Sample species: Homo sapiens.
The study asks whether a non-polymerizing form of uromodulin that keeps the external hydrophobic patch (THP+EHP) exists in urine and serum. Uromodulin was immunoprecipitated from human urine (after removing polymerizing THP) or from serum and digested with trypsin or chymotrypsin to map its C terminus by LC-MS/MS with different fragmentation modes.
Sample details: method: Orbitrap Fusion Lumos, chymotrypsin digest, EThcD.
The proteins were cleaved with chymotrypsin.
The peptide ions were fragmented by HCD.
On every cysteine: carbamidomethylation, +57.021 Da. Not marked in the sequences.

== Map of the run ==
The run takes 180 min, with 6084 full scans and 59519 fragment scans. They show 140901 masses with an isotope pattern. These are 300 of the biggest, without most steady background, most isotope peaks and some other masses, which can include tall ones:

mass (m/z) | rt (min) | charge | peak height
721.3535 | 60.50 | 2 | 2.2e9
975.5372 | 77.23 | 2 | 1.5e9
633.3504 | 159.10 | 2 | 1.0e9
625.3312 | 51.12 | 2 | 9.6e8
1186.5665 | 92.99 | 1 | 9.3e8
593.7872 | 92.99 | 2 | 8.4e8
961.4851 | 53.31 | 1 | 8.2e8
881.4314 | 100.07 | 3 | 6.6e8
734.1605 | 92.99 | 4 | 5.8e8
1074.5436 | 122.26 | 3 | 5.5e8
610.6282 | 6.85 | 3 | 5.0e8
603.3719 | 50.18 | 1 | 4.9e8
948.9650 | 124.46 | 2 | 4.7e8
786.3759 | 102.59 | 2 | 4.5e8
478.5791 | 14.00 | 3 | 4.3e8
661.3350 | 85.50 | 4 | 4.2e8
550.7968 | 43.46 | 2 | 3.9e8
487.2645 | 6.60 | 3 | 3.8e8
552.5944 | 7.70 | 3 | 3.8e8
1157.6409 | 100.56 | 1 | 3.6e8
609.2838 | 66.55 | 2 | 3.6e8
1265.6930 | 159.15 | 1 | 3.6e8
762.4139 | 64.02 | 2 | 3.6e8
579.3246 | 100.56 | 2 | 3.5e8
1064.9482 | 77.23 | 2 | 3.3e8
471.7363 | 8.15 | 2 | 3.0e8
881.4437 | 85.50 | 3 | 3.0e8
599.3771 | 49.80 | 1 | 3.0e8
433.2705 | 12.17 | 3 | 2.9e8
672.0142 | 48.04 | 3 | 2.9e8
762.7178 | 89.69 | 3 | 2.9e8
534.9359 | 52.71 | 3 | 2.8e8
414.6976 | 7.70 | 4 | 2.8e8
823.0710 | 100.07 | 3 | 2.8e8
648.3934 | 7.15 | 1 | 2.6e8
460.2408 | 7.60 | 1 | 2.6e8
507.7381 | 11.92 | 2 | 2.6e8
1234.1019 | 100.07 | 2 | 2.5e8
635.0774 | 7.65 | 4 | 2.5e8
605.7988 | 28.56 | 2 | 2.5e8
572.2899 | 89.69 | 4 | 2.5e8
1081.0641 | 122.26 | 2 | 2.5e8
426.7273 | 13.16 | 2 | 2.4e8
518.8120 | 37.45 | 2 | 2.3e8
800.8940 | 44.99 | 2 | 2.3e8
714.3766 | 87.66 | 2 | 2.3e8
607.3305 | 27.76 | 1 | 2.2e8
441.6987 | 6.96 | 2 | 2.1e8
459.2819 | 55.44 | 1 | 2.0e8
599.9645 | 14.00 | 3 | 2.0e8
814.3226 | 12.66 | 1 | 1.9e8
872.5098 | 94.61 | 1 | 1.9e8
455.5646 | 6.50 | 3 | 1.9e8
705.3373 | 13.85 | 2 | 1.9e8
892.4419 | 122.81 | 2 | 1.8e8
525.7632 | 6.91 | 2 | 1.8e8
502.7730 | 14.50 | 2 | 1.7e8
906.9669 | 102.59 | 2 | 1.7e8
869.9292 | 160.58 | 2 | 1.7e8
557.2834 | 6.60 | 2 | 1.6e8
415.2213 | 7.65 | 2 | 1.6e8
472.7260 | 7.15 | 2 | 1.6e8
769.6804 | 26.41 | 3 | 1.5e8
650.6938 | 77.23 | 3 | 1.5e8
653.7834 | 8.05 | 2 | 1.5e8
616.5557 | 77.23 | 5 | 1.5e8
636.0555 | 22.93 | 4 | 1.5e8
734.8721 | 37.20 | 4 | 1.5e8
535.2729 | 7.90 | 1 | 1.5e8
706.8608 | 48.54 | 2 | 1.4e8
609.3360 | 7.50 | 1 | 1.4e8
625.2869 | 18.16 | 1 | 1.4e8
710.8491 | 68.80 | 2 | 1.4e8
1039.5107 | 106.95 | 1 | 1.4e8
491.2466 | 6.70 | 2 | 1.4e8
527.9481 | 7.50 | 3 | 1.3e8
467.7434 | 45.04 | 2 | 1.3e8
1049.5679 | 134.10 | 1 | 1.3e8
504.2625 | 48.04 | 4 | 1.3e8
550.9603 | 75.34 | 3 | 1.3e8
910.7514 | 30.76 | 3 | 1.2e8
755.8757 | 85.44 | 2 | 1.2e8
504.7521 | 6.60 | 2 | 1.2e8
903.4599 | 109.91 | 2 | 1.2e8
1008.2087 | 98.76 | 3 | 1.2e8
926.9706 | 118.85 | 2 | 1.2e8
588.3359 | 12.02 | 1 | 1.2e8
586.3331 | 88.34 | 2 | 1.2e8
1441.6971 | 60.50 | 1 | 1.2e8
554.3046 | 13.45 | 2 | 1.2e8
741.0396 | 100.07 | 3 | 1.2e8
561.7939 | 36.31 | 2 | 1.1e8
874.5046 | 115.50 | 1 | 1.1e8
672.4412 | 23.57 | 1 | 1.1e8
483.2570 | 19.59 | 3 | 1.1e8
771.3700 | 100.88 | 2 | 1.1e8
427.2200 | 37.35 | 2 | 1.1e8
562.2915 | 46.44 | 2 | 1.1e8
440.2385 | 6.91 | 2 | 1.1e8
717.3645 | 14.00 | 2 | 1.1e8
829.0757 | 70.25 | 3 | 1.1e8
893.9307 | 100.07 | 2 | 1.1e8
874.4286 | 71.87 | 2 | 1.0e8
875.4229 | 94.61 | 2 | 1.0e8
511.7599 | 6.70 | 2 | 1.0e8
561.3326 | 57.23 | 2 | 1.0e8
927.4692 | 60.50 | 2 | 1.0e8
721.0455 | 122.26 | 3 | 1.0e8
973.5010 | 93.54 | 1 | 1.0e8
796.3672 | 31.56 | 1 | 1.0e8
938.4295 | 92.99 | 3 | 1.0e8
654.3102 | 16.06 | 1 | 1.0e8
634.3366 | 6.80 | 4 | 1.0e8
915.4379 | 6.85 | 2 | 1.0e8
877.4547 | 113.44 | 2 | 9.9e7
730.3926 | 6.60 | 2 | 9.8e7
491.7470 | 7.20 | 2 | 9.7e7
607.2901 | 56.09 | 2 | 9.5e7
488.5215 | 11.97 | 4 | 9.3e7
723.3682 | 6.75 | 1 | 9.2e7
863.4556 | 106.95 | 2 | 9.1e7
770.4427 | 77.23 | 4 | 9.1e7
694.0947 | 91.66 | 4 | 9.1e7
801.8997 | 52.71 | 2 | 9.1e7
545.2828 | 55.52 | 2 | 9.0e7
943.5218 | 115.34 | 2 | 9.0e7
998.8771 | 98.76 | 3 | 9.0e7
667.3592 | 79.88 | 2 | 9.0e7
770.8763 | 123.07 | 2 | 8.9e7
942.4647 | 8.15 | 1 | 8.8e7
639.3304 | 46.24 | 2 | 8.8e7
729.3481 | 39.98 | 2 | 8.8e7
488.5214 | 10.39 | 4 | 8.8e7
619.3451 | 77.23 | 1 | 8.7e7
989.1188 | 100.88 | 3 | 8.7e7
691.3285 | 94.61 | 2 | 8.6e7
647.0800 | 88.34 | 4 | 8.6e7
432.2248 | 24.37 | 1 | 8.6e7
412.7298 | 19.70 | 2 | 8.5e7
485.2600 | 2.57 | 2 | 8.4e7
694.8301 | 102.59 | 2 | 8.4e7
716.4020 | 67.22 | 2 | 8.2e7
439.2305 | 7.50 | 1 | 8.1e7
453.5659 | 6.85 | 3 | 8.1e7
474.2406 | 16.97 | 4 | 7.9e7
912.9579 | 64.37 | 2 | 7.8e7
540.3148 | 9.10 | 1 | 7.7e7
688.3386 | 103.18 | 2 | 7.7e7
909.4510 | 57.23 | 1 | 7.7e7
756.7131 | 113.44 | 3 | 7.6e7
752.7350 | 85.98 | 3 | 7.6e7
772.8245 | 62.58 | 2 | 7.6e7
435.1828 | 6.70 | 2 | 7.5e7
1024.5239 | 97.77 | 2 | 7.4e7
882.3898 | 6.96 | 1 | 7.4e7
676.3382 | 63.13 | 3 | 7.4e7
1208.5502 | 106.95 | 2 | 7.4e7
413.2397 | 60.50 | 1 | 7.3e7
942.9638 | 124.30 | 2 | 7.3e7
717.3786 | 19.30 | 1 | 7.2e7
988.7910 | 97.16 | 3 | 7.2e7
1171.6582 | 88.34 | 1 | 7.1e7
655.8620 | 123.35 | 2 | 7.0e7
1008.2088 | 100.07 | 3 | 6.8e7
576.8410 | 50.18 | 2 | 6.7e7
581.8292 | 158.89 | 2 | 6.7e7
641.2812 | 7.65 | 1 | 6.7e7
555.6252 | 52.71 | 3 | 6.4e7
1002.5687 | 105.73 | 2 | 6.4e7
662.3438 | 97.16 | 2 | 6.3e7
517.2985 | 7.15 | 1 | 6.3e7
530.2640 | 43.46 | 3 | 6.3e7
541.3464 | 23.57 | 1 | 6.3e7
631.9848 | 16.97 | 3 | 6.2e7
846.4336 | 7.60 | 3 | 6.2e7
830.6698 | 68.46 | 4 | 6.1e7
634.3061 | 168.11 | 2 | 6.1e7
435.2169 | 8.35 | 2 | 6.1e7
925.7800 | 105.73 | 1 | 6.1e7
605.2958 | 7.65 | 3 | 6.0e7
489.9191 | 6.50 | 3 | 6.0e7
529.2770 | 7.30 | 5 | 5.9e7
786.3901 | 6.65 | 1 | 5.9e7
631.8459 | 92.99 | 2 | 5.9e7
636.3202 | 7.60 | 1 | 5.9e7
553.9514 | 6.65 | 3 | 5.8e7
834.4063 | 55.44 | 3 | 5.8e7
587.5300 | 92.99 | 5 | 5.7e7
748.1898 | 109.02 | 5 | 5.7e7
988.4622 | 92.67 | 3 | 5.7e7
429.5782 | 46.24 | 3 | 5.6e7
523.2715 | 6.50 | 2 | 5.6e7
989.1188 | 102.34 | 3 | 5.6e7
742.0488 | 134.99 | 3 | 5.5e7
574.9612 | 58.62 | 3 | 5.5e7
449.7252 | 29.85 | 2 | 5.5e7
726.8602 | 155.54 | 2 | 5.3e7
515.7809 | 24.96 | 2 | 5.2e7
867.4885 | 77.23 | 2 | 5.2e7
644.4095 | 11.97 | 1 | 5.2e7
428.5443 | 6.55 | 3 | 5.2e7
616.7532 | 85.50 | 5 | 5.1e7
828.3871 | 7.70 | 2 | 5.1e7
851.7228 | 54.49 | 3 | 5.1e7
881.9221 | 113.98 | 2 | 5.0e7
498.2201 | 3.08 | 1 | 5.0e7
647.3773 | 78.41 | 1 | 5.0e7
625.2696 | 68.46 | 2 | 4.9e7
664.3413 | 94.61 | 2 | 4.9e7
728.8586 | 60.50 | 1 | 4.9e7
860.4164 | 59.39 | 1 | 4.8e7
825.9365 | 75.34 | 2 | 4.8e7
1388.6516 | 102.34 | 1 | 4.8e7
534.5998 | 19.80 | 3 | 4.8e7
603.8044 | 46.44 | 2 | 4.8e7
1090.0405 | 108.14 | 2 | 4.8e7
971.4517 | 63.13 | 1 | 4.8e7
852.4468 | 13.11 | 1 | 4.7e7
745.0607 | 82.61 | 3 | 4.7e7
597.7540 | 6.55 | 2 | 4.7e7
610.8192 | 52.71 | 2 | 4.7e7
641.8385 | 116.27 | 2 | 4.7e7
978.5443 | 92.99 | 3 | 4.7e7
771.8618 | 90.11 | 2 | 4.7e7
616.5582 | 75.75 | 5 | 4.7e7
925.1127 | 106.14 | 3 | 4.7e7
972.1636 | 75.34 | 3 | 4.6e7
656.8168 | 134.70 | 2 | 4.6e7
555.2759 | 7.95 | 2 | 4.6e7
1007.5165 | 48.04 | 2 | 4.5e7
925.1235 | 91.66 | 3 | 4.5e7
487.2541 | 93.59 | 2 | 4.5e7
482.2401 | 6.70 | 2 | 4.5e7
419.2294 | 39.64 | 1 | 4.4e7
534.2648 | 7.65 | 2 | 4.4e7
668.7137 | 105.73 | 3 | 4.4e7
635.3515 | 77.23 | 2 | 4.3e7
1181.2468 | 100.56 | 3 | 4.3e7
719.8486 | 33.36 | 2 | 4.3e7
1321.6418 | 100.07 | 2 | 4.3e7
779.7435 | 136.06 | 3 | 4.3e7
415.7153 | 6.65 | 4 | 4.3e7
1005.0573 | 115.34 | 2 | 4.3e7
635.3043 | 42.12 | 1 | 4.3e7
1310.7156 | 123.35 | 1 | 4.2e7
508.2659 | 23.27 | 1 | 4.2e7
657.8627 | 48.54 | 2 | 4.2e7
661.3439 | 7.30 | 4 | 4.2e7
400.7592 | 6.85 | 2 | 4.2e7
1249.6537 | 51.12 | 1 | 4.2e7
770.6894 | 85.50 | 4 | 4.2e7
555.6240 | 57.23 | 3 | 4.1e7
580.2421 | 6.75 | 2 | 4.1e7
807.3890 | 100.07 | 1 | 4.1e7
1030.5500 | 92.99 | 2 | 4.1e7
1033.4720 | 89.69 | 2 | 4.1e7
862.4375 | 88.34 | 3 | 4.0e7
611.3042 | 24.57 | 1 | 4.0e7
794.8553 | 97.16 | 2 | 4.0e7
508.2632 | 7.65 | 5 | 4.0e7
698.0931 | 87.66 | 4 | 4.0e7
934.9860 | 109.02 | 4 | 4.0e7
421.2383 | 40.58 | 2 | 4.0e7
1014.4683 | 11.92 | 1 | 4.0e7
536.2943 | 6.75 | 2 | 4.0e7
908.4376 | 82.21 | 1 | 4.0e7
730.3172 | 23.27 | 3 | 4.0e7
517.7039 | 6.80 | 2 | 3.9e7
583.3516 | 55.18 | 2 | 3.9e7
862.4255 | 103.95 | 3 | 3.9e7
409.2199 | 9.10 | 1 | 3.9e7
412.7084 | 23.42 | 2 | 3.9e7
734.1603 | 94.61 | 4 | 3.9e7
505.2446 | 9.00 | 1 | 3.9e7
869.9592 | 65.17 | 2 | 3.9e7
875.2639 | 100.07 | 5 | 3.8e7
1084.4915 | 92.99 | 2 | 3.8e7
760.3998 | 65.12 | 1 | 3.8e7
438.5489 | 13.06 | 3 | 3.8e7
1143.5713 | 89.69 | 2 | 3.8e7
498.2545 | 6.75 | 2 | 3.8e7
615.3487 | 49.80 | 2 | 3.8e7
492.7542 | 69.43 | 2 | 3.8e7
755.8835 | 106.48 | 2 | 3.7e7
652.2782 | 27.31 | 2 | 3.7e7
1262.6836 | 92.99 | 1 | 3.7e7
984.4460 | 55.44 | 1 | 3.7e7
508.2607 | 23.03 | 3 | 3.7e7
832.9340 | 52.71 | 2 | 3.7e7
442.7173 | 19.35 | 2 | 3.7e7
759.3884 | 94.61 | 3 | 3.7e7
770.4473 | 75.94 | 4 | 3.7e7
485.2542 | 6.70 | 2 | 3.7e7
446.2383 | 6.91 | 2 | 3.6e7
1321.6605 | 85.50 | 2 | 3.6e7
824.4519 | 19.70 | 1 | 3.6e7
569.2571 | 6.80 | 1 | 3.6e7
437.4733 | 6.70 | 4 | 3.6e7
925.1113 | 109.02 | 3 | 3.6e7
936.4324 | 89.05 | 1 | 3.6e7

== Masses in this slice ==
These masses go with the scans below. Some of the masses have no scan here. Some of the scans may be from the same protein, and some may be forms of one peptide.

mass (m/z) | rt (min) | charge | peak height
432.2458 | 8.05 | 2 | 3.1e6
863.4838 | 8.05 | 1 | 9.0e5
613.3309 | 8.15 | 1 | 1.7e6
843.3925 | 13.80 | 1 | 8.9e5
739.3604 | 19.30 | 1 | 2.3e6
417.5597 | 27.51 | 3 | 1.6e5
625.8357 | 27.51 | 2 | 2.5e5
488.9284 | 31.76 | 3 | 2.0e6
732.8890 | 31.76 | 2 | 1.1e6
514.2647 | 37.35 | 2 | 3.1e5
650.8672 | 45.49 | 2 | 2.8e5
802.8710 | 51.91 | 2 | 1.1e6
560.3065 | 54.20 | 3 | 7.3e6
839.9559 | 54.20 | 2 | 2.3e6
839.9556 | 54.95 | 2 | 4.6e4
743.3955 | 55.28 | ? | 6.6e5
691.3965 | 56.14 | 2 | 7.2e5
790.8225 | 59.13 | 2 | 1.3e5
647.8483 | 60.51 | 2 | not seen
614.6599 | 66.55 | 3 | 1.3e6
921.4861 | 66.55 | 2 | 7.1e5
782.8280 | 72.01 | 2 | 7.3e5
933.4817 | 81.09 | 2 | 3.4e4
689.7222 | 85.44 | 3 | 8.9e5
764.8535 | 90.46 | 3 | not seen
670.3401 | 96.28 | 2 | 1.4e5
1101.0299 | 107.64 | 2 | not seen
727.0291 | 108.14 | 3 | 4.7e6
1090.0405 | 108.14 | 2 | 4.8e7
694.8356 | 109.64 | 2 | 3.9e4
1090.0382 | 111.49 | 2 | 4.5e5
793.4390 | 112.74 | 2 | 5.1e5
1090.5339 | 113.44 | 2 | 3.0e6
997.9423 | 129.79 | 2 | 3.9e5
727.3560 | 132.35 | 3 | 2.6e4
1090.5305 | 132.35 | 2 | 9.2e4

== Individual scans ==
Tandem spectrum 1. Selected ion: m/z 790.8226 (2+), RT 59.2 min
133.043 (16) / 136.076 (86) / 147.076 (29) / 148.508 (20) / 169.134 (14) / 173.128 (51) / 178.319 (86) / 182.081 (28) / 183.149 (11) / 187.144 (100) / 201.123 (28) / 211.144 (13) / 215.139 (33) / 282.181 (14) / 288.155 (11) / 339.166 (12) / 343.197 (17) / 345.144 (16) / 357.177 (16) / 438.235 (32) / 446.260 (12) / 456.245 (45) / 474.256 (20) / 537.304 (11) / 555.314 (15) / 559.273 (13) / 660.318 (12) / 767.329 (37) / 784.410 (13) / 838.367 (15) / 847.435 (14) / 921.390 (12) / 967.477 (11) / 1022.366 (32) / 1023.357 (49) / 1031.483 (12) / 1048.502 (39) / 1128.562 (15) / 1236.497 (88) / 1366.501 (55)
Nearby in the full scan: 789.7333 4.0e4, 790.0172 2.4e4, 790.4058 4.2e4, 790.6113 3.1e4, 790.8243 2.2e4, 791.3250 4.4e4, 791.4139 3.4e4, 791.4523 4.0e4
Annotated peaks: a2 = 187.144 | b12 = 1236.497 | imm Y = 136.076 | y12 = 1366.501 | b2 = 215.139 | y1 = 182.081 | y2 = 345.144 | b9 = 921.390
Proposed sequence: TISGTQAM(ox)DEADYY
Confidence in the match: 90%
Other candidates: none
Source protein: Immunoglobulin lambda variable 3-1 (IGLV3-1, P01715)

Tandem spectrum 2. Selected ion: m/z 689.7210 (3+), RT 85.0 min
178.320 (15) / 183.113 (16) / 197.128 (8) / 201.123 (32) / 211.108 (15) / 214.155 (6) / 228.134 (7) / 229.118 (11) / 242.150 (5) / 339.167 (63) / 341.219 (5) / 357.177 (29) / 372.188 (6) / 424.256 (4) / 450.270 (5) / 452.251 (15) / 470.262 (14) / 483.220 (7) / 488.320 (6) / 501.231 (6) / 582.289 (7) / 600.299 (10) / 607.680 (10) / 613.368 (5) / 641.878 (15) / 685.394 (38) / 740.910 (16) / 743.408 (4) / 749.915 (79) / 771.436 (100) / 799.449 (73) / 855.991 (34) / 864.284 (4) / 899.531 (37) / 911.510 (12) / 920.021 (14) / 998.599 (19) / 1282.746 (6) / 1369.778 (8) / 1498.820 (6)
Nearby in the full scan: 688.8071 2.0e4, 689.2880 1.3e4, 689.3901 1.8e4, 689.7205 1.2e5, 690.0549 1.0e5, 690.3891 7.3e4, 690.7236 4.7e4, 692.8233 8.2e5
Annotated peaks: y2-NH3 = 229.118 | b3 = 228.134 | y15 = 1498.820 | b4 = 341.219
Proposed sequence: GVALVESGWGSLLPTAVIANL
Confidence in the match: 20%
Other candidates: EINKKELSIKEALNYKF - 5%; another sequence or form - 75%
The evidence is split between these peptides.
Source protein: Amyloid-beta A4 precursor protein-binding family A member 3 (APBA3, O96018), if the peptide is right

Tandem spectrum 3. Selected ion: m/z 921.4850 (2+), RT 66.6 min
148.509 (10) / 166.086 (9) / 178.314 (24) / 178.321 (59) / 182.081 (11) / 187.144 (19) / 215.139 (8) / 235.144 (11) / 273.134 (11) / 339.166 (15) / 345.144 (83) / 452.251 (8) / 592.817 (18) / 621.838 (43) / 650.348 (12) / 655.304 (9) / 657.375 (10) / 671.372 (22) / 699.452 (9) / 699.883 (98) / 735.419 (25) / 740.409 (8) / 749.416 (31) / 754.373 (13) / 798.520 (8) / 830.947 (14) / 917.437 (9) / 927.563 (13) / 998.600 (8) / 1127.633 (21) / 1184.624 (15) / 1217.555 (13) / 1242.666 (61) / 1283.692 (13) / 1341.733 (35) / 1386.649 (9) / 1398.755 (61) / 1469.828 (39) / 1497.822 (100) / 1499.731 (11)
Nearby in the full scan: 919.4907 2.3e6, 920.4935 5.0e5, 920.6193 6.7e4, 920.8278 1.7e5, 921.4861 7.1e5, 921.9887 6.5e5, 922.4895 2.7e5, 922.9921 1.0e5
Annotated peaks: b14 = 1497.822 | b13++ = 699.883 | y2 = 345.144 | b11 = 1242.666 | b13 = 1398.755 | b11++ = 621.838 | a14 = 1469.828 | b12 = 1341.733 | b14++ = 749.416 | b12++ = 671.372 | b10 = 1127.633 | a2 = 187.144 | b15++ = 830.947 | b8 = 927.563 | y1 = 182.081 | y13 = 1499.731 | b6 = 699.452 | y12 = 1386.649 | b7 = 798.520 | b14-H2O++ = 740.409 | b2 = 215.139 | b9 = 998.600
Proposed sequence: TLKISRVEAEDVGVYY
Confidence in the match: 99%
Other candidates: none
Source protein: Immunoglobulin kappa variable 2D-28 (IGKV2D-28, P01615) (or a close relative)

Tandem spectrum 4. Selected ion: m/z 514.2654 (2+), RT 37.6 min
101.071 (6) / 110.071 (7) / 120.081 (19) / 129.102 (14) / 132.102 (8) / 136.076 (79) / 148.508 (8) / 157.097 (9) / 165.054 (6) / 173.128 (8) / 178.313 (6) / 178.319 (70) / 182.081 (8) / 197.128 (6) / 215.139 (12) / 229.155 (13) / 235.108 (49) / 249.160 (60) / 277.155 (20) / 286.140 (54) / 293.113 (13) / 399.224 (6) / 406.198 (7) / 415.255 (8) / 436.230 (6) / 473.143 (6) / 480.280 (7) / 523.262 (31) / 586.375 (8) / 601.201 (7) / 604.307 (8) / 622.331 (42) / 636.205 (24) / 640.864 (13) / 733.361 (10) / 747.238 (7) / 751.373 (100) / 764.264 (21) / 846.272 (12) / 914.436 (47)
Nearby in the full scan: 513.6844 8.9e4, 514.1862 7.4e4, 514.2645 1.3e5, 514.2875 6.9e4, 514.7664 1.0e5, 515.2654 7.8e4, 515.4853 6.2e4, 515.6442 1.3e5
Annotated peaks: y6 = 751.373 | imm Y = 136.076 | a2 = 249.160 | y7 = 914.436 | y5 = 622.331 | y4 = 523.262 | b2 = 277.155 | imm F = 120.081 | YE internal = 293.113 | y6-H2O = 733.361 | b3 = 406.198 | y3 = 436.230
Proposed sequence: IYEVSNRF
Confidence in the match: 99%
Other candidates: none
Source protein: Immunoglobulin kappa variable 2D-29 (IGKV2D-29, A0A075B6S2) (or a close relative)

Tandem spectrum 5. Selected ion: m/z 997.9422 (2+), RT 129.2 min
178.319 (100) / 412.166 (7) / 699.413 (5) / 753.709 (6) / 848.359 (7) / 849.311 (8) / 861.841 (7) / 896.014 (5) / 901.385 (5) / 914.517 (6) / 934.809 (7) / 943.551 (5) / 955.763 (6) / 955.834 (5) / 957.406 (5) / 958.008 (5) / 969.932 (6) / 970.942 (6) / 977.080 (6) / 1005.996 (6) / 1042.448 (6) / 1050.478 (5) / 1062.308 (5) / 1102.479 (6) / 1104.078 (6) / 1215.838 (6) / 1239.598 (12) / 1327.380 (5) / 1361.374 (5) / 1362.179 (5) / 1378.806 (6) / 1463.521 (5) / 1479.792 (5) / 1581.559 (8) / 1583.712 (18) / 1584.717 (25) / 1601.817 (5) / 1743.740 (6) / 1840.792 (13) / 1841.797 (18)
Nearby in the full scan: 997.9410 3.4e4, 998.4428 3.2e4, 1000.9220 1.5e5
Annotated peaks: none made
Proposed sequence: unidentified

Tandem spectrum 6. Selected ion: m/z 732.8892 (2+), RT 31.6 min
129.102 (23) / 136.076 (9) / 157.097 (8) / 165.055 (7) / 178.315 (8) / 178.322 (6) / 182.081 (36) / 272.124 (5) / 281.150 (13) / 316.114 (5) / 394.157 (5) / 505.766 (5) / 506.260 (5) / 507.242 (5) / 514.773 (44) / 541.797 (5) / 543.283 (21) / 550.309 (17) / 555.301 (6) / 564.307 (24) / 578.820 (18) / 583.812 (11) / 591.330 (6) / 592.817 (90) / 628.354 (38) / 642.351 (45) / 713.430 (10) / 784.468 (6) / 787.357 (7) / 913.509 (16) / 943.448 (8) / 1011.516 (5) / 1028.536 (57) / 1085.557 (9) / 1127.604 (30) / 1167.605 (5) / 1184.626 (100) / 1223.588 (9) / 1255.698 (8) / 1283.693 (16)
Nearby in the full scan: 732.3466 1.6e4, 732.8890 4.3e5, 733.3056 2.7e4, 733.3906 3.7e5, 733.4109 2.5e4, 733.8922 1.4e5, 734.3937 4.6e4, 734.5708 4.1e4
Annotated peaks: b11 = 1184.626 | b11++ = 592.817 | b9 = 1028.536 | b12++ = 642.351 | b9++ = 514.773 | y1 = 182.081 | b10 = 1127.604 | b10++ = 564.307 | VG-CO internal = 129.102 | b8 = 913.509 | b12 = 1283.693 | y2 = 281.150 | b11-H2O++ = 583.812 | b6 = 713.430 | y11 = 1223.588 | imm Y = 136.076 | VG internal = 157.097 | a12 = 1255.698 | b7 = 784.468 | b10-H2O++ = 555.301 | b9-H2O++ = 505.766 | DVG internal = 272.124 | AED internal = 316.114 | b11-NH3 = 1167.605 | b9-NH3++ = 506.260 | b9-NH3 = 1011.516
Proposed sequence: KISRVEAEDVGVY
Confidence in the match: 99%
Other candidates: none
Source protein: Immunoglobulin kappa variable 2D-28 (IGKV2D-28, P01615) (or a close relative)

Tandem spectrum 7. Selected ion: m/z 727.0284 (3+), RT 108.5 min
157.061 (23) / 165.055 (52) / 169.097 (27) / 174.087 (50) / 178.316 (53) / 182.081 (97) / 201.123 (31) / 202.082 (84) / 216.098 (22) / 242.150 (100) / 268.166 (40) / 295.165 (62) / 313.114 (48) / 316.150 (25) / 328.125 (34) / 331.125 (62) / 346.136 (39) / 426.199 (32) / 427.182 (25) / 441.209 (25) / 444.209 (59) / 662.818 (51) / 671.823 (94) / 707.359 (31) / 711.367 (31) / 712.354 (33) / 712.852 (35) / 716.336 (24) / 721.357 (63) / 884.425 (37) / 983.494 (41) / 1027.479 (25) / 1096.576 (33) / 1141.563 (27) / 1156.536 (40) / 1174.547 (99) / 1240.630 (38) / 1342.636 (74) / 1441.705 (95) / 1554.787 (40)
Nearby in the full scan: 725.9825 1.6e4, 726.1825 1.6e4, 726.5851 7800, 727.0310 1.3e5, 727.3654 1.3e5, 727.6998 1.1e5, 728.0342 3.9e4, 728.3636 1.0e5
Annotated peaks: LQ internal = 242.150 | b12 = 1174.547 | y1 = 182.081 | b15 = 1441.705 | b14++ = 671.823 | b2 = 202.082 | b14 = 1342.636 | b15++ = 721.357 | QSD internal = 331.125 | y2 = 295.165 | LQSD internal = 444.209 | b14-H2O++ = 662.818 | a2 = 174.087 | QSD-H2O internal = 313.114 | b12-H2O = 1156.536 | b16 = 1554.787 | PAV internal = 268.166 | b4 = 346.136 | b15-H2O++ M+1 = 712.852 | b4-H2O = 328.125 | b15-H2O++ = 712.354 | SL internal = 201.123 | PA internal = 169.097 | SDL internal = 316.150 | b5-H2O = 441.209 | b11 = 1027.479 | QS internal = 216.098
Proposed sequence: NSGSLSSGVHTFPAVLQSDLY
Confidence in the match: 90%
Other candidates: none

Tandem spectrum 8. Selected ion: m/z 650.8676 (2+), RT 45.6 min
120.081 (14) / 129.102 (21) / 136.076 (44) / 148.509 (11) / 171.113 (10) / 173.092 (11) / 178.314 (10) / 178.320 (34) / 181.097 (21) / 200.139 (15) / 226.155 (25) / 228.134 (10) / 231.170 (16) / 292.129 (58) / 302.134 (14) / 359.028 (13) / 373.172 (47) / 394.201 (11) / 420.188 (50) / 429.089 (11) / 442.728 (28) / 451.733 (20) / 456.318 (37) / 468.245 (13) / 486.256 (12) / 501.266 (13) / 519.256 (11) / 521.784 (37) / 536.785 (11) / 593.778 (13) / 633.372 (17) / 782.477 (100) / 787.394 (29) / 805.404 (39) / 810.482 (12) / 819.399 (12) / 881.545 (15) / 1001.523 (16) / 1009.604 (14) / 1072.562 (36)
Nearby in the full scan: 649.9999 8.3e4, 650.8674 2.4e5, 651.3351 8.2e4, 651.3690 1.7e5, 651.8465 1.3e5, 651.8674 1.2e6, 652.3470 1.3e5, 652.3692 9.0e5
Annotated peaks: none made
Proposed sequence: no peptide assigned

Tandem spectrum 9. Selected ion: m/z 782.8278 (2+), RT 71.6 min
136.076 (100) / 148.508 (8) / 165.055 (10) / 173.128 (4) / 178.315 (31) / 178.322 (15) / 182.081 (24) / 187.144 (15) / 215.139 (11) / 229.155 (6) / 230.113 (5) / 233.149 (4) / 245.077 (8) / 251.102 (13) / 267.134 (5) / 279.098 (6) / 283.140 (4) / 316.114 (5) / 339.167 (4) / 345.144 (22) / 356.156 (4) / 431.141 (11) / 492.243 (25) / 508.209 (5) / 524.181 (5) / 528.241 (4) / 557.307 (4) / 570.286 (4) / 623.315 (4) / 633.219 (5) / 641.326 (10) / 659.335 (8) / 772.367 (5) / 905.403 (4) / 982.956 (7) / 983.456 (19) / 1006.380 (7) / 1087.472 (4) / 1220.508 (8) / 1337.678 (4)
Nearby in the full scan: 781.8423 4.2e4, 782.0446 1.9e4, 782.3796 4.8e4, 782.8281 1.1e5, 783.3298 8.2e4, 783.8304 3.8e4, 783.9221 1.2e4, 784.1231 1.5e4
Relative to scan 1, the neutral mass is about 15.99 Da lighter. Recurring here: that scan's b2, y1 and y2. Moved by the same mass: scan 1's b9 to 905.403, b12 to 1220.508.
Annotated peaks: imm Y = 136.076 | y1 = 182.081 | y2 = 345.144 | a2 = 187.144 | DY-CO internal = 251.102 | DEAD internal = 431.141 | b2 = 215.139 | b7-H2O = 641.326 | b7 = 659.335 | b12 = 1220.508 | DE internal = 245.077 | DY internal = 279.098 | DEA internal = 316.114 | b8-H2O = 772.367 | TQ internal = 230.113 | b9 = 905.403 | b11-H2O = 1087.472 | b6-H2O = 570.286
Proposed sequence: TISGTQAMDEADYY
Confidence in the match: 90%
Other candidates: none
Source protein: Immunoglobulin lambda variable 3-1 (IGLV3-1, P01715)

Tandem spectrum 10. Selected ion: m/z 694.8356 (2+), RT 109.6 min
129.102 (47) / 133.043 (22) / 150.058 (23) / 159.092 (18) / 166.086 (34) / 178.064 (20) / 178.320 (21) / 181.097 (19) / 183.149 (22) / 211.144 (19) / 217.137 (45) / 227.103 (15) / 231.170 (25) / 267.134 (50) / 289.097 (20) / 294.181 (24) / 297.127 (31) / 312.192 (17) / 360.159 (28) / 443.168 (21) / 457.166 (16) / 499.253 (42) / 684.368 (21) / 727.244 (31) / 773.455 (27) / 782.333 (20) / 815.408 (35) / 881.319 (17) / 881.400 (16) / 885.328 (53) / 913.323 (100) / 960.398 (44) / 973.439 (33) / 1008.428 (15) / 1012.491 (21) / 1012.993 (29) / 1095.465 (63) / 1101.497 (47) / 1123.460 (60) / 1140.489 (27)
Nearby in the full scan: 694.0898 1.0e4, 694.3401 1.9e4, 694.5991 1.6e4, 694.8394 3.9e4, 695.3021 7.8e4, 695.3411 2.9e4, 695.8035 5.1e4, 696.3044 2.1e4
Annotated peaks: a2 = 217.137 | b8 = 960.398 | b3 = 360.159 | b10-H2O = 1140.489 | y2 = 231.170 | y9-NH3 = 1012.491
Proposed sequence: LMDLNEEDPTVL
Confidence in the match: 90%
Other candidates: none
Source protein: Serum paraoxonase/arylesterase 1 (PON1, P27169)

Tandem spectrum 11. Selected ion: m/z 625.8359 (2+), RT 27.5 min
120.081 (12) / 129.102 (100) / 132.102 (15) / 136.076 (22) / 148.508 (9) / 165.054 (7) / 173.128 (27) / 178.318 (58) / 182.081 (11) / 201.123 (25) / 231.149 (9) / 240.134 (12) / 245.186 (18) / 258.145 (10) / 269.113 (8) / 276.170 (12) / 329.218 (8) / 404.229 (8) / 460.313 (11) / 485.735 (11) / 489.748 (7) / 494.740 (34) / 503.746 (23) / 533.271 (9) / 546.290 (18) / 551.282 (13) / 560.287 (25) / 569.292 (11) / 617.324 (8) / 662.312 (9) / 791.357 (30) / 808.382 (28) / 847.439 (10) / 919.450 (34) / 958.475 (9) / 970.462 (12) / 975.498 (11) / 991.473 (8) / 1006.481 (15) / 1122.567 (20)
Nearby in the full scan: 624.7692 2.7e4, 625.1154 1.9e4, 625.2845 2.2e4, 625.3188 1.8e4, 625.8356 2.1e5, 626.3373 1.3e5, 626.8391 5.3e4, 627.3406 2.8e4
Annotated peaks: b8-H2O++ = 494.740 | b7 = 919.450 | b6 = 791.357 | SL-CO internal = 173.128 | SL internal = 201.123 | b9++ = 560.287 | b8++ = 503.746 | y9 = 1122.567 | y2 = 245.186 | b8 = 1006.481 | y1 = 132.102 | b9-H2O++ = 551.282 | EK-H2O internal = 240.134 | imm F = 120.081 | b2 = 276.170 | y8 = 975.498 | y4 = 460.313 | y7 = 847.439 | EK internal = 258.145 | b5 = 662.312 | y8-NH3 = 958.475 | b4 = 533.271 | prec-NH3++ = 617.324 | b3 = 404.229 | KSL internal = 329.218
Proposed sequence: KFQEEEKSLL
Confidence in the match: 99%
Other candidates: none
Source protein: Serum paraoxonase/arylesterase 1 (PON1, P27169)

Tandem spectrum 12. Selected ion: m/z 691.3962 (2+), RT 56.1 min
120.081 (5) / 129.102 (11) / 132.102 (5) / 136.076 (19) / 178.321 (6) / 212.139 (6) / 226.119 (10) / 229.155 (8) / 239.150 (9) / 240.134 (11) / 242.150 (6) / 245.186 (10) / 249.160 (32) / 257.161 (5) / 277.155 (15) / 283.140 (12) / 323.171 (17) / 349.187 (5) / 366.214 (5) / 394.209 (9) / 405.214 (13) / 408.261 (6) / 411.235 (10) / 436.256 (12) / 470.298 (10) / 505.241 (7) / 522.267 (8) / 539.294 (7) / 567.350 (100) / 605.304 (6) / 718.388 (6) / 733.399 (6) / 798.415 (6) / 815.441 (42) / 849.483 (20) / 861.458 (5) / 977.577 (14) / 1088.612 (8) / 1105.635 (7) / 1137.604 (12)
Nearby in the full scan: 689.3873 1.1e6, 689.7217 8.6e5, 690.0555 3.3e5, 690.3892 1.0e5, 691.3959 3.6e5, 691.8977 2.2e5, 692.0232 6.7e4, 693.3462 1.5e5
Annotated peaks: y5 = 567.350 | b7 = 815.441 | a2 = 249.160 | y8 = 849.483 | imm Y = 136.076 | QPP internal = 323.171 | b2 = 277.155 | y9 = 977.577 | b3 = 405.214 | PGQ internal = 283.140 | b10 = 1137.604 | PPQL internal = 436.256 | y4 = 470.298 | QKPG internal = 411.235 | y2 = 245.186 | QP internal = 226.119 | y10-NH3 = 1088.612 | y10 = 1105.635 | LQ internal = 242.150 | PGQPPQ internal = 605.304 | b7-NH3 = 798.415 | y1 = 132.102 | QK internal = 257.161
Proposed sequence: YLQKPGQPPQLL
Confidence in the match: 99%
Other candidates: none
Source protein: Immunoglobulin kappa variable 2D-29 (IGKV2D-29, A0A075B6S2)

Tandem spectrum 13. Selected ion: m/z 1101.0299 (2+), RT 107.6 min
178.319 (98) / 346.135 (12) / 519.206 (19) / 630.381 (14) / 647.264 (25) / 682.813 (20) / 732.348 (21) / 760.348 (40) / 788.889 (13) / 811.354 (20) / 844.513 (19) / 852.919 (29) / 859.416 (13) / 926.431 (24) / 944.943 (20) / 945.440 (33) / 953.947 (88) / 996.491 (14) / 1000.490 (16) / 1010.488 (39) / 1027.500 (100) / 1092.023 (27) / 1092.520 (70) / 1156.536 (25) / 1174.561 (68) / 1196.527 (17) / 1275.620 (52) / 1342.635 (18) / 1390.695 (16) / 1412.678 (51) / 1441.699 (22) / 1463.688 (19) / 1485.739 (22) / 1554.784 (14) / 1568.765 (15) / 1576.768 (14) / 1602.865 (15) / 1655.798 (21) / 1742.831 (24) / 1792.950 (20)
Relative to scan 7, the neutral mass is about 21.98 Da heavier. Recurring here: that scan's b4, b14, b15 and b16.
Annotated peaks: b19++ = 953.947 | prec-NH3++ = 1092.520 | y11 = 1275.620 | y12 = 1412.678 | y6 = 760.348 | b20++ = 1010.488 | b19-NH3++ = 945.440 | prec-H2O++ = 1092.023 | y5 = 647.264 | b12-H2O = 1156.536 | y16 = 1742.831 | b10 = 926.431 | b15 = 1441.699 | y15 = 1655.798 | b19-H2O++ = 944.943 | y4 = 519.206 | b14 = 1342.635 | y19++ = 1000.490 | y14 = 1568.765 | b16 = 1554.784 | y7 = 859.416 | b4 = 346.135
Proposed sequence: NSGSLSSGVHTFPAVLQSDLY plus a sodium ion in place of a proton (+21.982 Da), site not determined
Confidence in the match: 85%
Other candidates: another sequence or form - 15%

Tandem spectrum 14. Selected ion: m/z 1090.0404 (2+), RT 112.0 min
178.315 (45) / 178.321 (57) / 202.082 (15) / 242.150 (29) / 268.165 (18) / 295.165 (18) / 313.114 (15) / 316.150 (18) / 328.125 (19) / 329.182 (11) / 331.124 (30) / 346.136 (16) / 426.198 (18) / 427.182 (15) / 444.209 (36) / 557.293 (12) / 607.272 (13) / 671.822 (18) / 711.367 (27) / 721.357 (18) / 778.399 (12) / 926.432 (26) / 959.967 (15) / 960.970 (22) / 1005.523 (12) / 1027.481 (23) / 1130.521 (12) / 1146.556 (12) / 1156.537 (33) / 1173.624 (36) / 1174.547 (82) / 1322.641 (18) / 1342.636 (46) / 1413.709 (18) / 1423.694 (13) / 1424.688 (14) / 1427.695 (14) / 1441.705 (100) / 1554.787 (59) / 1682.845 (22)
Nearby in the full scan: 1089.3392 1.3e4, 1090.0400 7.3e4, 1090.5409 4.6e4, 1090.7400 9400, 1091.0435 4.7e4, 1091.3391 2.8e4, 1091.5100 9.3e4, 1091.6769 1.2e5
Same neutral mass as scan 7, in a different charge state, but 3 min later. The peaks in common include scan 7's b11, b12, b14, b14++, b15, b15++, b16 and y2.
Annotated peaks: b15 = 1441.705 | b12 = 1174.547 | b16 = 1554.787 | b14 = 1342.636 | LQSD internal = 444.209 | b12-H2O = 1156.537 | QSD internal = 331.124 | LQ internal = 242.150 | b10 = 926.432 | b11 = 1027.481 | b17 = 1682.845 | b4-H2O = 328.125 | a15 = 1413.709 | SDL internal = 316.150 | y2 = 295.165 | PAV internal = 268.165 | b15++ = 721.357 | b14++ = 671.822 | b4 = 346.136 | b2 = 202.082 | QSD-H2O internal = 313.114 | b15-NH3 = 1424.688 | b15-H2O = 1423.694 | y5-H2O = 607.272 | y9 = 1005.523 | a12 = 1146.556 | LQS internal = 329.182
Proposed sequence: NSGSLSSGVHTFPAVLQSDLY
Confidence in the match: 99%
Other candidates: none

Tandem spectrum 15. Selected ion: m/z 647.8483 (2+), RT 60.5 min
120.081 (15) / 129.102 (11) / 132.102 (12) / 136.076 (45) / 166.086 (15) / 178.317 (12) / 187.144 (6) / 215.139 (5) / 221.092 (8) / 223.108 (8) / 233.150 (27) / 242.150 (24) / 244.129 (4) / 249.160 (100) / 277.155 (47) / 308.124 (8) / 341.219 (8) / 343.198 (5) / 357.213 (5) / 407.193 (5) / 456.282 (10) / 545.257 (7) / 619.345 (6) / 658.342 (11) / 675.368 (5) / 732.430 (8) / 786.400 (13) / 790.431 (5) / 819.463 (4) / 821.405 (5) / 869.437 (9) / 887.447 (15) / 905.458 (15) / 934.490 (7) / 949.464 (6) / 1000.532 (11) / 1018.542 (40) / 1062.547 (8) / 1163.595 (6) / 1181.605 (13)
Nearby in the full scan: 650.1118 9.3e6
Annotated peaks: a2 = 249.160 | b2 = 277.155 | imm Y = 136.076 | y9 = 1018.542 | y8 = 905.458 | y10 = 1181.605 | y1 = 132.102 | b10 = 1163.595 | y3 = 357.213
Proposed sequence: LYIPPPPCQPL
Confidence in the match: 75%
Other candidates: LYDSLGSLGVGTL - 5%; LYIPPPPCPQL - 5%; another sequence or form - 15%
Source protein: Cyclic AMP-dependent transcription factor ATF-6 alpha (ATF6, P18850), if the peptide is right

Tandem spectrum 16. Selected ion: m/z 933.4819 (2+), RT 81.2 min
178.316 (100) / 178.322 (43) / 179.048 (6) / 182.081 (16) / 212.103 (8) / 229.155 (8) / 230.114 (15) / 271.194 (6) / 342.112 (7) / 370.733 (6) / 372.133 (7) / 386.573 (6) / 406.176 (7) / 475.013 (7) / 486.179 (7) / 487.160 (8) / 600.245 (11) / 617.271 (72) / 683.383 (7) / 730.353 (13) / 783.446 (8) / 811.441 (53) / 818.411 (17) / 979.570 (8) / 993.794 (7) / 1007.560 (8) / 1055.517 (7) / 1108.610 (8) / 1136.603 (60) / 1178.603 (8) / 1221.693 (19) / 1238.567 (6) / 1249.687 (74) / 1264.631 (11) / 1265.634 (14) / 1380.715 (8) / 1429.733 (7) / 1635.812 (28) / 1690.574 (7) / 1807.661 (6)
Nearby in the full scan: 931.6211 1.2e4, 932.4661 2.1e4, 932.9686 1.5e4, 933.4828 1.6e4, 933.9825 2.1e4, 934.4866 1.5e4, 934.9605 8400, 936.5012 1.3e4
Annotated peaks: b11 = 1249.687 | y5 = 617.271 | b10 = 1136.603 | b7 = 811.441 | a11 = 1221.693 | y11-H2O M+1 = 1265.634 | y6 = 730.353 | y11-H2O = 1264.631 | y5-NH3 = 600.245 | b9 = 1007.560 | PN internal = 212.103 | a9 = 979.570 | a10 = 1108.610 | a7 = 783.446 | b6 = 683.383 | y9 = 1055.517 | y3 = 406.176 | PNC internal = 372.133 | PNCN internal = 486.179
Proposed sequence: NALREVQPVELPNCNL
Confidence in the match: 90%
Other candidates: none
Source protein: Serum paraoxonase/arylesterase 1 (PON1, P27169)

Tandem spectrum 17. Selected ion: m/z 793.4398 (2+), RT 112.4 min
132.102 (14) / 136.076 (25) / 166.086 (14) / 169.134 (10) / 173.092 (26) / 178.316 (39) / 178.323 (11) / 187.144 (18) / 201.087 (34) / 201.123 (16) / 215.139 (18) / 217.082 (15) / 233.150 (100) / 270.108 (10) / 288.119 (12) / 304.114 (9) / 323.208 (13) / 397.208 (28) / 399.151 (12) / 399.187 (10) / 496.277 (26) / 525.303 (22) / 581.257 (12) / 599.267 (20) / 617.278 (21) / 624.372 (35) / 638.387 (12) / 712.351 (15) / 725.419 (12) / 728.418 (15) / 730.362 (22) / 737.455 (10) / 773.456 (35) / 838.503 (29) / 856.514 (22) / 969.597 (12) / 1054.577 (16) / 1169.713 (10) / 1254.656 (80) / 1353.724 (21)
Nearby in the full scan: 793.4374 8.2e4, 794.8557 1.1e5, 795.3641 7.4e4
Annotated peaks: y2 = 233.150 | b12 = 1254.656 | b2 = 201.087 | y8-H2O = 838.503 | PLAN(deam) internal = 397.208 | PLAN(deam)V internal = 496.277 | a2 = 173.092 | y8 = 856.514 | b7 = 730.362 | b6 = 617.278 | b13 = 1353.724 | b6-H2O = 599.267 | y2-H2O = 215.139 | SL internal = 201.123 | y7 = 728.418 | b7-H2O = 712.351 | ES internal = 217.082 | y1 = 132.102 | y9 = 969.597 | b4-H2O = 399.151 | b3 = 288.119 | b3-H2O = 270.108 | y11 = 1169.713 | SES internal = 304.114
Proposed sequence: AESESLLKPLAN(deam)VTL
Confidence in the match: 95%
Other candidates: none
Source protein: Alpha-1B-glycoprotein (A1BG, P04217)

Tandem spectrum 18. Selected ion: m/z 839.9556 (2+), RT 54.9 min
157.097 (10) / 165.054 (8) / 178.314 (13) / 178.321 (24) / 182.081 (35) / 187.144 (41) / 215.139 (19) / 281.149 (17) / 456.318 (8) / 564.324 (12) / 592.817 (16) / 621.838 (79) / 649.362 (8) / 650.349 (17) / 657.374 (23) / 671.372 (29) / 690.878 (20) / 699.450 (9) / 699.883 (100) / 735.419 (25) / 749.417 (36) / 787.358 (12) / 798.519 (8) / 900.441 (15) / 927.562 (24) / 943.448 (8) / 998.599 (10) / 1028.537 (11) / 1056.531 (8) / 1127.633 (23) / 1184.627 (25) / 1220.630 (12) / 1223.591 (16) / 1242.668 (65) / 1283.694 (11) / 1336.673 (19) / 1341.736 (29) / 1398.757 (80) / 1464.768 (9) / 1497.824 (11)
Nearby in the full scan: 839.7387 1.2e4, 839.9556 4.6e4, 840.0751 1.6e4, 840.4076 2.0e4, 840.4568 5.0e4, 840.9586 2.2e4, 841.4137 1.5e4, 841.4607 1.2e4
Compared with scan 3, this peptide measures about 163.06 Da lighter. The peaks in common include that scan's b11++, b12, b12++, b13, b13++, b14, b14++ and y1. Moved by the same mass: that scan's y12 to 1223.591 (y11 here), y13 to 1336.673 (y12 here).
Annotated peaks: b13++ = 699.883 | b13 = 1398.757 | b11++ = 621.838 | b11 = 1242.668 | a2 = 187.144 | b14++ = 749.417 | y1 = 182.081 | b12 = 1341.736 | b12++ = 671.372 | b8 = 927.562 | b10 = 1127.633 | b13-H2O++ = 690.878 | y12 = 1336.673 | b2 = 215.139 | y2 = 281.149 | y11 = 1223.591 | b10++ = 564.324 | b14 = 1497.824 | VG internal = 157.097 | b9 = 998.599 | y13 = 1464.768 | b6 = 699.450 | b4 = 456.318 | b7 = 798.519
Proposed sequence: TLKISRVEAEDVGVY
Confidence in the match: 99%
Other candidates: none
Source protein: Immunoglobulin kappa variable 2D-28 (IGKV2D-28, P01615) (or a close relative)

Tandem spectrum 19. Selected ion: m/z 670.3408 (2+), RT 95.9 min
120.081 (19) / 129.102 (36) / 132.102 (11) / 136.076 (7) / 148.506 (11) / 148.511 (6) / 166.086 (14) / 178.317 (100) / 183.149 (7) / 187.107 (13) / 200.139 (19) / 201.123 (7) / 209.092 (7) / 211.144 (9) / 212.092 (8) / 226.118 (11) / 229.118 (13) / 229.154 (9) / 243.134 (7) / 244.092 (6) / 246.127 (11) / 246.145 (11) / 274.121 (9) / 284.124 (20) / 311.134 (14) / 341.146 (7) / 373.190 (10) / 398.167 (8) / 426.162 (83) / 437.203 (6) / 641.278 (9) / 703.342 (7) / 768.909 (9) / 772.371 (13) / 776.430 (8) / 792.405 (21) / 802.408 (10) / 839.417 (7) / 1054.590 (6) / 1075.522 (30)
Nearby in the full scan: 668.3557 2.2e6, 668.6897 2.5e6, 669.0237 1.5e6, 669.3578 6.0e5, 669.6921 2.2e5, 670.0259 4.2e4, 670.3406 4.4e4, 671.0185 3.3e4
Annotated peaks: b10 = 1075.522 | b7 = 792.405 | imm F = 120.081 | y1 = 166.086 | a2 = 246.127 | b3 = 373.190 | b2 = 274.121
Proposed sequence: CLVKGFSPADVF
Confidence in the match: 90%
Other candidates: none

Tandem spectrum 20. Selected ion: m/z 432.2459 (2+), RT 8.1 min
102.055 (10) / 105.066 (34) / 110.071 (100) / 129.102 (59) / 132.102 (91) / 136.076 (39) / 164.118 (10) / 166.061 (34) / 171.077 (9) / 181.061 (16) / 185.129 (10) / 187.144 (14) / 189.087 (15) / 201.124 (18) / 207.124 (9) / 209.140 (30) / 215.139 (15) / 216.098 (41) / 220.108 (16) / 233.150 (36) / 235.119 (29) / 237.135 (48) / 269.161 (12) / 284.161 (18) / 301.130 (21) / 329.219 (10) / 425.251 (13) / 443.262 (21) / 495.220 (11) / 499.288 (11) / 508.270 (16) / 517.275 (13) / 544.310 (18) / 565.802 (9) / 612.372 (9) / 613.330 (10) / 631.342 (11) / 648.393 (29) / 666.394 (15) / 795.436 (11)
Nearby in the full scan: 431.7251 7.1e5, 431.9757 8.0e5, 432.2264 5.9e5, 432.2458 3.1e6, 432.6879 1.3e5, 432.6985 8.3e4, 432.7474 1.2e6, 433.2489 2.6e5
Annotated peaks: y1 = 132.102 | b3 = 216.098 | y2 = 233.150 | y6 = 648.393 | b5 = 443.262 | b6 = 544.310 | y2-H2O = 215.139 | b5-H2O = 425.251 | b7 = 631.342 | b7-H2O = 613.330 | KVT internal = 329.219
Proposed sequence: GASKVTSTI
Confidence in the match: 85%
Other candidates: another sequence or form - 15%

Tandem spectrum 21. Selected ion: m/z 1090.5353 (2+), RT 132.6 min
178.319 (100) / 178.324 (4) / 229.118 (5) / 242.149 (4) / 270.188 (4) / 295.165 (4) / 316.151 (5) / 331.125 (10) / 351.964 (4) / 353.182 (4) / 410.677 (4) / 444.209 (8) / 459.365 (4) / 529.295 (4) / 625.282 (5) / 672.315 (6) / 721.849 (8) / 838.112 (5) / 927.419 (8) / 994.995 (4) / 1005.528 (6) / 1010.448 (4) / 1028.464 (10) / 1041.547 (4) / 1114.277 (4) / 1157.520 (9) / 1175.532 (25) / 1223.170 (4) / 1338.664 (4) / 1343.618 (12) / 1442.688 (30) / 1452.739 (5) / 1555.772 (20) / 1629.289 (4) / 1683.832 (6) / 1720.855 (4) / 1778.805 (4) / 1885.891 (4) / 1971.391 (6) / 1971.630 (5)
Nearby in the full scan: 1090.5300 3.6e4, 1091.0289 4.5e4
Relative to scan 14, the neutral mass is about 0.99 Da heavier. Recurring here: scan 14's y2 and y9. Shifted by that mass, divided by the ion's charge: that scan's b10 to 927.419, b11 to 1028.464, b12 to 1175.532, b14 to 1343.618, b14++ to 672.315.
Annotated peaks: b15 = 1442.688 | b12 = 1175.532 | b16 = 1555.772 | b14 = 1343.618 | b11 = 1028.464 | QSD internal = 331.125 | b12-H2O = 1157.520 | b15++ = 721.849 | b10 = 927.419 | LQSD internal = 444.209 | b14++ = 672.315 | y9 = 1005.528 | b17 = 1683.832 | SDL internal = 316.151 | y5 = 625.282 | DL internal = 229.118 | b19 = 1885.891 | LQ internal = 242.149 | b11-H2O = 1010.448 | y2 = 295.165 | y16 = 1720.855
Proposed sequence: N(deam)SGSLSSGVHTFPAVLQSDLY
Confidence in the match: 85%
Other candidates: another sequence or form - 15%

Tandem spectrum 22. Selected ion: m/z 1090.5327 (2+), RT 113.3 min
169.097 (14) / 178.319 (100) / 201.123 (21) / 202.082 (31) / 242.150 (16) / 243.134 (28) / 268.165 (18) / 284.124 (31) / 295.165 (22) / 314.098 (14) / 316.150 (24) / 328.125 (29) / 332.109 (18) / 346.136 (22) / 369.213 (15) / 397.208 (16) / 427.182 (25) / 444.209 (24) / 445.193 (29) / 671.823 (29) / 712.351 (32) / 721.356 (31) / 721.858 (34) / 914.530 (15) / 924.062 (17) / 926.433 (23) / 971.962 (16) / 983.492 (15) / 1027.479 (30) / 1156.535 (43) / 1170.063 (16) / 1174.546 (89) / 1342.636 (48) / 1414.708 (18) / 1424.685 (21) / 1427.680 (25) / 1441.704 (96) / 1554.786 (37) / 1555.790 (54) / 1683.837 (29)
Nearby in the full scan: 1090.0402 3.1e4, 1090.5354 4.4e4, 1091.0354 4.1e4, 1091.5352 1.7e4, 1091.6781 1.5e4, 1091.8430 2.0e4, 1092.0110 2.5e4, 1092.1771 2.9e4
Against scan 14, this peptide measures about 0.98 Da heavier. Recurring here: that scan's b11, b12, b14, b14++, b15, b15++, b16 and y2. Moved by the same mass: that scan's b17 to 1683.837.
Annotated peaks: b15 = 1441.704 | b12 = 1174.546 | b16 M+1 = 1555.790 | b14 = 1342.636 | b12-H2O = 1156.535 | b16 = 1554.786 | b15++ M+1 = 721.858 | b15-H2O++ = 712.351 | b2 = 202.082 | b15++ = 721.356 | b11 = 1027.479 | LQ(deam)SD internal = 445.193 | b4-H2O = 328.125 | b17 = 1683.837 | b14++ = 671.823 | LQ(deam) internal = 243.134 | SDL internal = 316.150 | b10 = 926.433 | b4 = 346.136 | y2 = 295.165 | SL internal = 201.123 | b15-NH3 = 1424.685 | Q(deam)SD internal = 332.109 | PAV internal = 268.165 | PA internal = 169.097 | Q(deam)SD-H2O internal = 314.098
Proposed sequence: NSGSLSSGVHTFPAVLQ(deam)SDLY
Confidence in the match: 90%
Other candidates: NSGSLSSGVHTFPAVLQSDLY with an M+1 precursor - 5%
Deamidation and a 13C precursor both add about 1 Da.

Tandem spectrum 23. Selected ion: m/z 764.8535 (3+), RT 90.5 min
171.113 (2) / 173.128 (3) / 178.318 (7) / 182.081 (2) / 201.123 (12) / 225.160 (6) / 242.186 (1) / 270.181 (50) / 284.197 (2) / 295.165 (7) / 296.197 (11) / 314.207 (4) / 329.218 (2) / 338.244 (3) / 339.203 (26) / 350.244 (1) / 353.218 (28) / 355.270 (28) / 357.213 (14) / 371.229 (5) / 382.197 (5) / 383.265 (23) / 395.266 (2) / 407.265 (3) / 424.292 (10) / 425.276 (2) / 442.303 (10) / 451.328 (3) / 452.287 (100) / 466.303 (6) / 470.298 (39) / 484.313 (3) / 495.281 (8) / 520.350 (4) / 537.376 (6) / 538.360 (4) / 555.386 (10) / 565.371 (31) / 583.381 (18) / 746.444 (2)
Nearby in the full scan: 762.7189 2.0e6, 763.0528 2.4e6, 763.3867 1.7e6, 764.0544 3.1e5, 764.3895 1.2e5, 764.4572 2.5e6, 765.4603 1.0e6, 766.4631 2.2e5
Annotated peaks: none made
Proposed sequence: no confident match

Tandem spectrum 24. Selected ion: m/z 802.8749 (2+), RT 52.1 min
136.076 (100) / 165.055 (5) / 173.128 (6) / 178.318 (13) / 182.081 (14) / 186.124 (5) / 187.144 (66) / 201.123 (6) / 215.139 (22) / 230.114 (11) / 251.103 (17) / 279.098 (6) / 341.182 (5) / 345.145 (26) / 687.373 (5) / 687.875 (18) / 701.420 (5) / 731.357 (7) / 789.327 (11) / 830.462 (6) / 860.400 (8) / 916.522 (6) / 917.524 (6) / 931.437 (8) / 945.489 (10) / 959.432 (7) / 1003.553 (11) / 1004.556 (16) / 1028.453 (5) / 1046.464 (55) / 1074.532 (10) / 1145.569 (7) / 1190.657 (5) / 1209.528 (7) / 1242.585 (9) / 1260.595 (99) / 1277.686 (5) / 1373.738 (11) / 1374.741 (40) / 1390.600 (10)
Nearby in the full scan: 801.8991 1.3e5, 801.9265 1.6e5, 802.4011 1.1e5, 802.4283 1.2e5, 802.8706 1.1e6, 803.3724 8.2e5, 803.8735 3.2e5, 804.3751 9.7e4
Annotated peaks: imm Y = 136.076 | b12 = 1260.595 | a2 = 187.144 | y2 = 345.145 | b2 = 215.139 | DY-CO internal = 251.103 | y1 = 182.081 | b9 = 945.489 | y12 = 1390.600 | b10 = 1074.532 | b12-H2O = 1242.585 | b11 = 1145.569 | b8 = 830.462 | IS-CO internal = 173.128 | DY internal = 279.098 | IS internal = 201.123 | b7 = 701.420 | b4-H2O = 341.182
Proposed sequence: TISGLKTEDEADYY
Confidence in the match: 99%
Other candidates: none
Source protein: Immunoglobulin lambda variable 6-57 (IGLV6-57, P01721)

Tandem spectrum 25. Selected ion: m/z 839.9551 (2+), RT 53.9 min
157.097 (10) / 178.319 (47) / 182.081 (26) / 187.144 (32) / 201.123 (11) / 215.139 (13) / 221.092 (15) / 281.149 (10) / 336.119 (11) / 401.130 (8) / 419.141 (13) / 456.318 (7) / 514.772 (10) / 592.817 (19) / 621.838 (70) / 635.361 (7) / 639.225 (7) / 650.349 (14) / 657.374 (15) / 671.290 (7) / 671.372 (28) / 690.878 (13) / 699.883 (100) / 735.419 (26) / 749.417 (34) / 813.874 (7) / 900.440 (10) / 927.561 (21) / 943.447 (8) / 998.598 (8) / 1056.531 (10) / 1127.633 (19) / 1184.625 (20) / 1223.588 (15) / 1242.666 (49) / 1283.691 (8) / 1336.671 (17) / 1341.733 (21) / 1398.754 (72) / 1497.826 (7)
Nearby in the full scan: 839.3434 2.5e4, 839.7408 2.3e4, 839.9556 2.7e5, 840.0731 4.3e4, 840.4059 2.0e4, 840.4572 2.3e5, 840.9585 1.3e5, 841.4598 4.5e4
Same precursor as scan 18. The peaks in common include that scan's b13, b13++, b14, b14++, y1, y2, y11 and y12.
Annotated peaks: b13++ = 699.883 | b13 = 1398.754 | b11++ = 621.838 | b11 = 1242.666 | b14++ = 749.417 | a2 = 187.144 | b12++ = 671.372 | y1 = 182.081 | b12 = 1341.733 | b8 = 927.561 | b10 = 1127.633 | y12 = 1336.671 | y11 = 1223.588 | b2 = 215.139 | b13-H2O++ = 690.878 | IS internal = 201.123 | y2 = 281.149 | VG internal = 157.097 | b9 = 998.598 | b4 = 456.318 | b14 = 1497.826
Proposed sequence: TLKISRVEAEDVGVY
Confidence in the match: 99%
Other candidates: none
Source protein: Immunoglobulin kappa variable 2D-28 (IGKV2D-28, P01615) (or a close relative)

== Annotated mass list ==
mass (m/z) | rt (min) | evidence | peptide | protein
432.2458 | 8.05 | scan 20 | GASKVTSTI | -
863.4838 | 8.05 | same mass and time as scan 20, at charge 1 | GASKVTSTI | -
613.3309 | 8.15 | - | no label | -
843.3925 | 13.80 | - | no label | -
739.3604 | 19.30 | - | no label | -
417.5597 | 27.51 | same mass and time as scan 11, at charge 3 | KFQEEEKSLL | PON1
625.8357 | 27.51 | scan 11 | KFQEEEKSLL | PON1
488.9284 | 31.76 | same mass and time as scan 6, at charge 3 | KISRVEAEDVGVY | IGKV2D-28 (or a close relative)
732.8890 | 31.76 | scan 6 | KISRVEAEDVGVY | IGKV2D-28 (or a close relative)
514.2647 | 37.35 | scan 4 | IYEVSNRF | IGKV2D-29 (or a close relative)
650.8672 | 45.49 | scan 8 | no label | -
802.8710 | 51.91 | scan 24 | TISGLKTEDEADYY | IGLV6-57
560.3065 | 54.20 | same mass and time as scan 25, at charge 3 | TLKISRVEAEDVGVY | IGKV2D-28 (or a close relative)
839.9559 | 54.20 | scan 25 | TLKISRVEAEDVGVY | IGKV2D-28 (or a close relative)
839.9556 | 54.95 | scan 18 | TLKISRVEAEDVGVY | IGKV2D-28 (or a close relative)
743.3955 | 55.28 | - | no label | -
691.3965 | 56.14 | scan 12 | YLQKPGQPPQLL | IGKV2D-29
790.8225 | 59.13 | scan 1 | TISGTQAM(ox)DEADYY | IGLV3-1
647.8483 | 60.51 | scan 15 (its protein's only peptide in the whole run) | LYIPPPPCQPL (uncertain) | ATF6, if the peptide is right (rests on one peptide)
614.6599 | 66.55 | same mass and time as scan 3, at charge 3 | TLKISRVEAEDVGVYY | IGKV2D-28 (or a close relative)
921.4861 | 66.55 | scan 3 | TLKISRVEAEDVGVYY | IGKV2D-28 (or a close relative)
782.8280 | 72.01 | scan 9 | TISGTQAMDEADYY | IGLV3-1
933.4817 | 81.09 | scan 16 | NALREVQPVELPNCNL | PON1
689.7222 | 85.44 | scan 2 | GVALVESGWGSLLPTAVIANL (only a guess) | APBA3, if the peptide is right
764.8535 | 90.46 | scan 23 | no label | -
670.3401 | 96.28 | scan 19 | CLVKGFSPADVF | -
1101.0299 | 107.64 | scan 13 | NSGSLSSGVHTFPAVLQSDLY + a sodium ion in place of a proton (+21.982 Da) (site open) | -
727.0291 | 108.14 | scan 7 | NSGSLSSGVHTFPAVLQSDLY | -
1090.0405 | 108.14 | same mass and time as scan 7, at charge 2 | NSGSLSSGVHTFPAVLQSDLY | -
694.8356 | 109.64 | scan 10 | LMDLNEEDPTVL | PON1
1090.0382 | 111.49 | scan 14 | NSGSLSSGVHTFPAVLQSDLY | -
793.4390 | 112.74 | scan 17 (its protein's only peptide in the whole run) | AESESLLKPLAN(deam)VTL | A1BG (rests on one peptide)
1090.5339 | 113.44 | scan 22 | NSGSLSSGVHTFPAVLQ(deam)SDLY | -
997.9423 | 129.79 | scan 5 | no label | -
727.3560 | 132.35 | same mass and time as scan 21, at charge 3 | N(deam)SGSLSSGVHTFPAVLQSDLY | -
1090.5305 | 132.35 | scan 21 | N(deam)SGSLSSGVHTFPAVLQSDLY | -

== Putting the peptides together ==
- Scans 3, 6, 18 and 25: 3 peptides of Immunoglobulin kappa variable 2D-28 (IGKV2D-28, P01615). These scans cover residues 97-112 of its 120 residues. Each could also come from a close relative.
- Scans 4 and 12: 2 peptides of Immunoglobulin kappa variable 2D-29 (IGKV2D-29, A0A075B6S2). These scans cover residues 61-80 of its 120 residues. 1 of the peptides could also come from a close relative.
- Scans 10, 11 and 16: 3 peptides of Serum paraoxonase/arylesterase 1 (PON1, P27169). These scans cover residues 29-44, 87-98 and 145-154 of its 355 residues.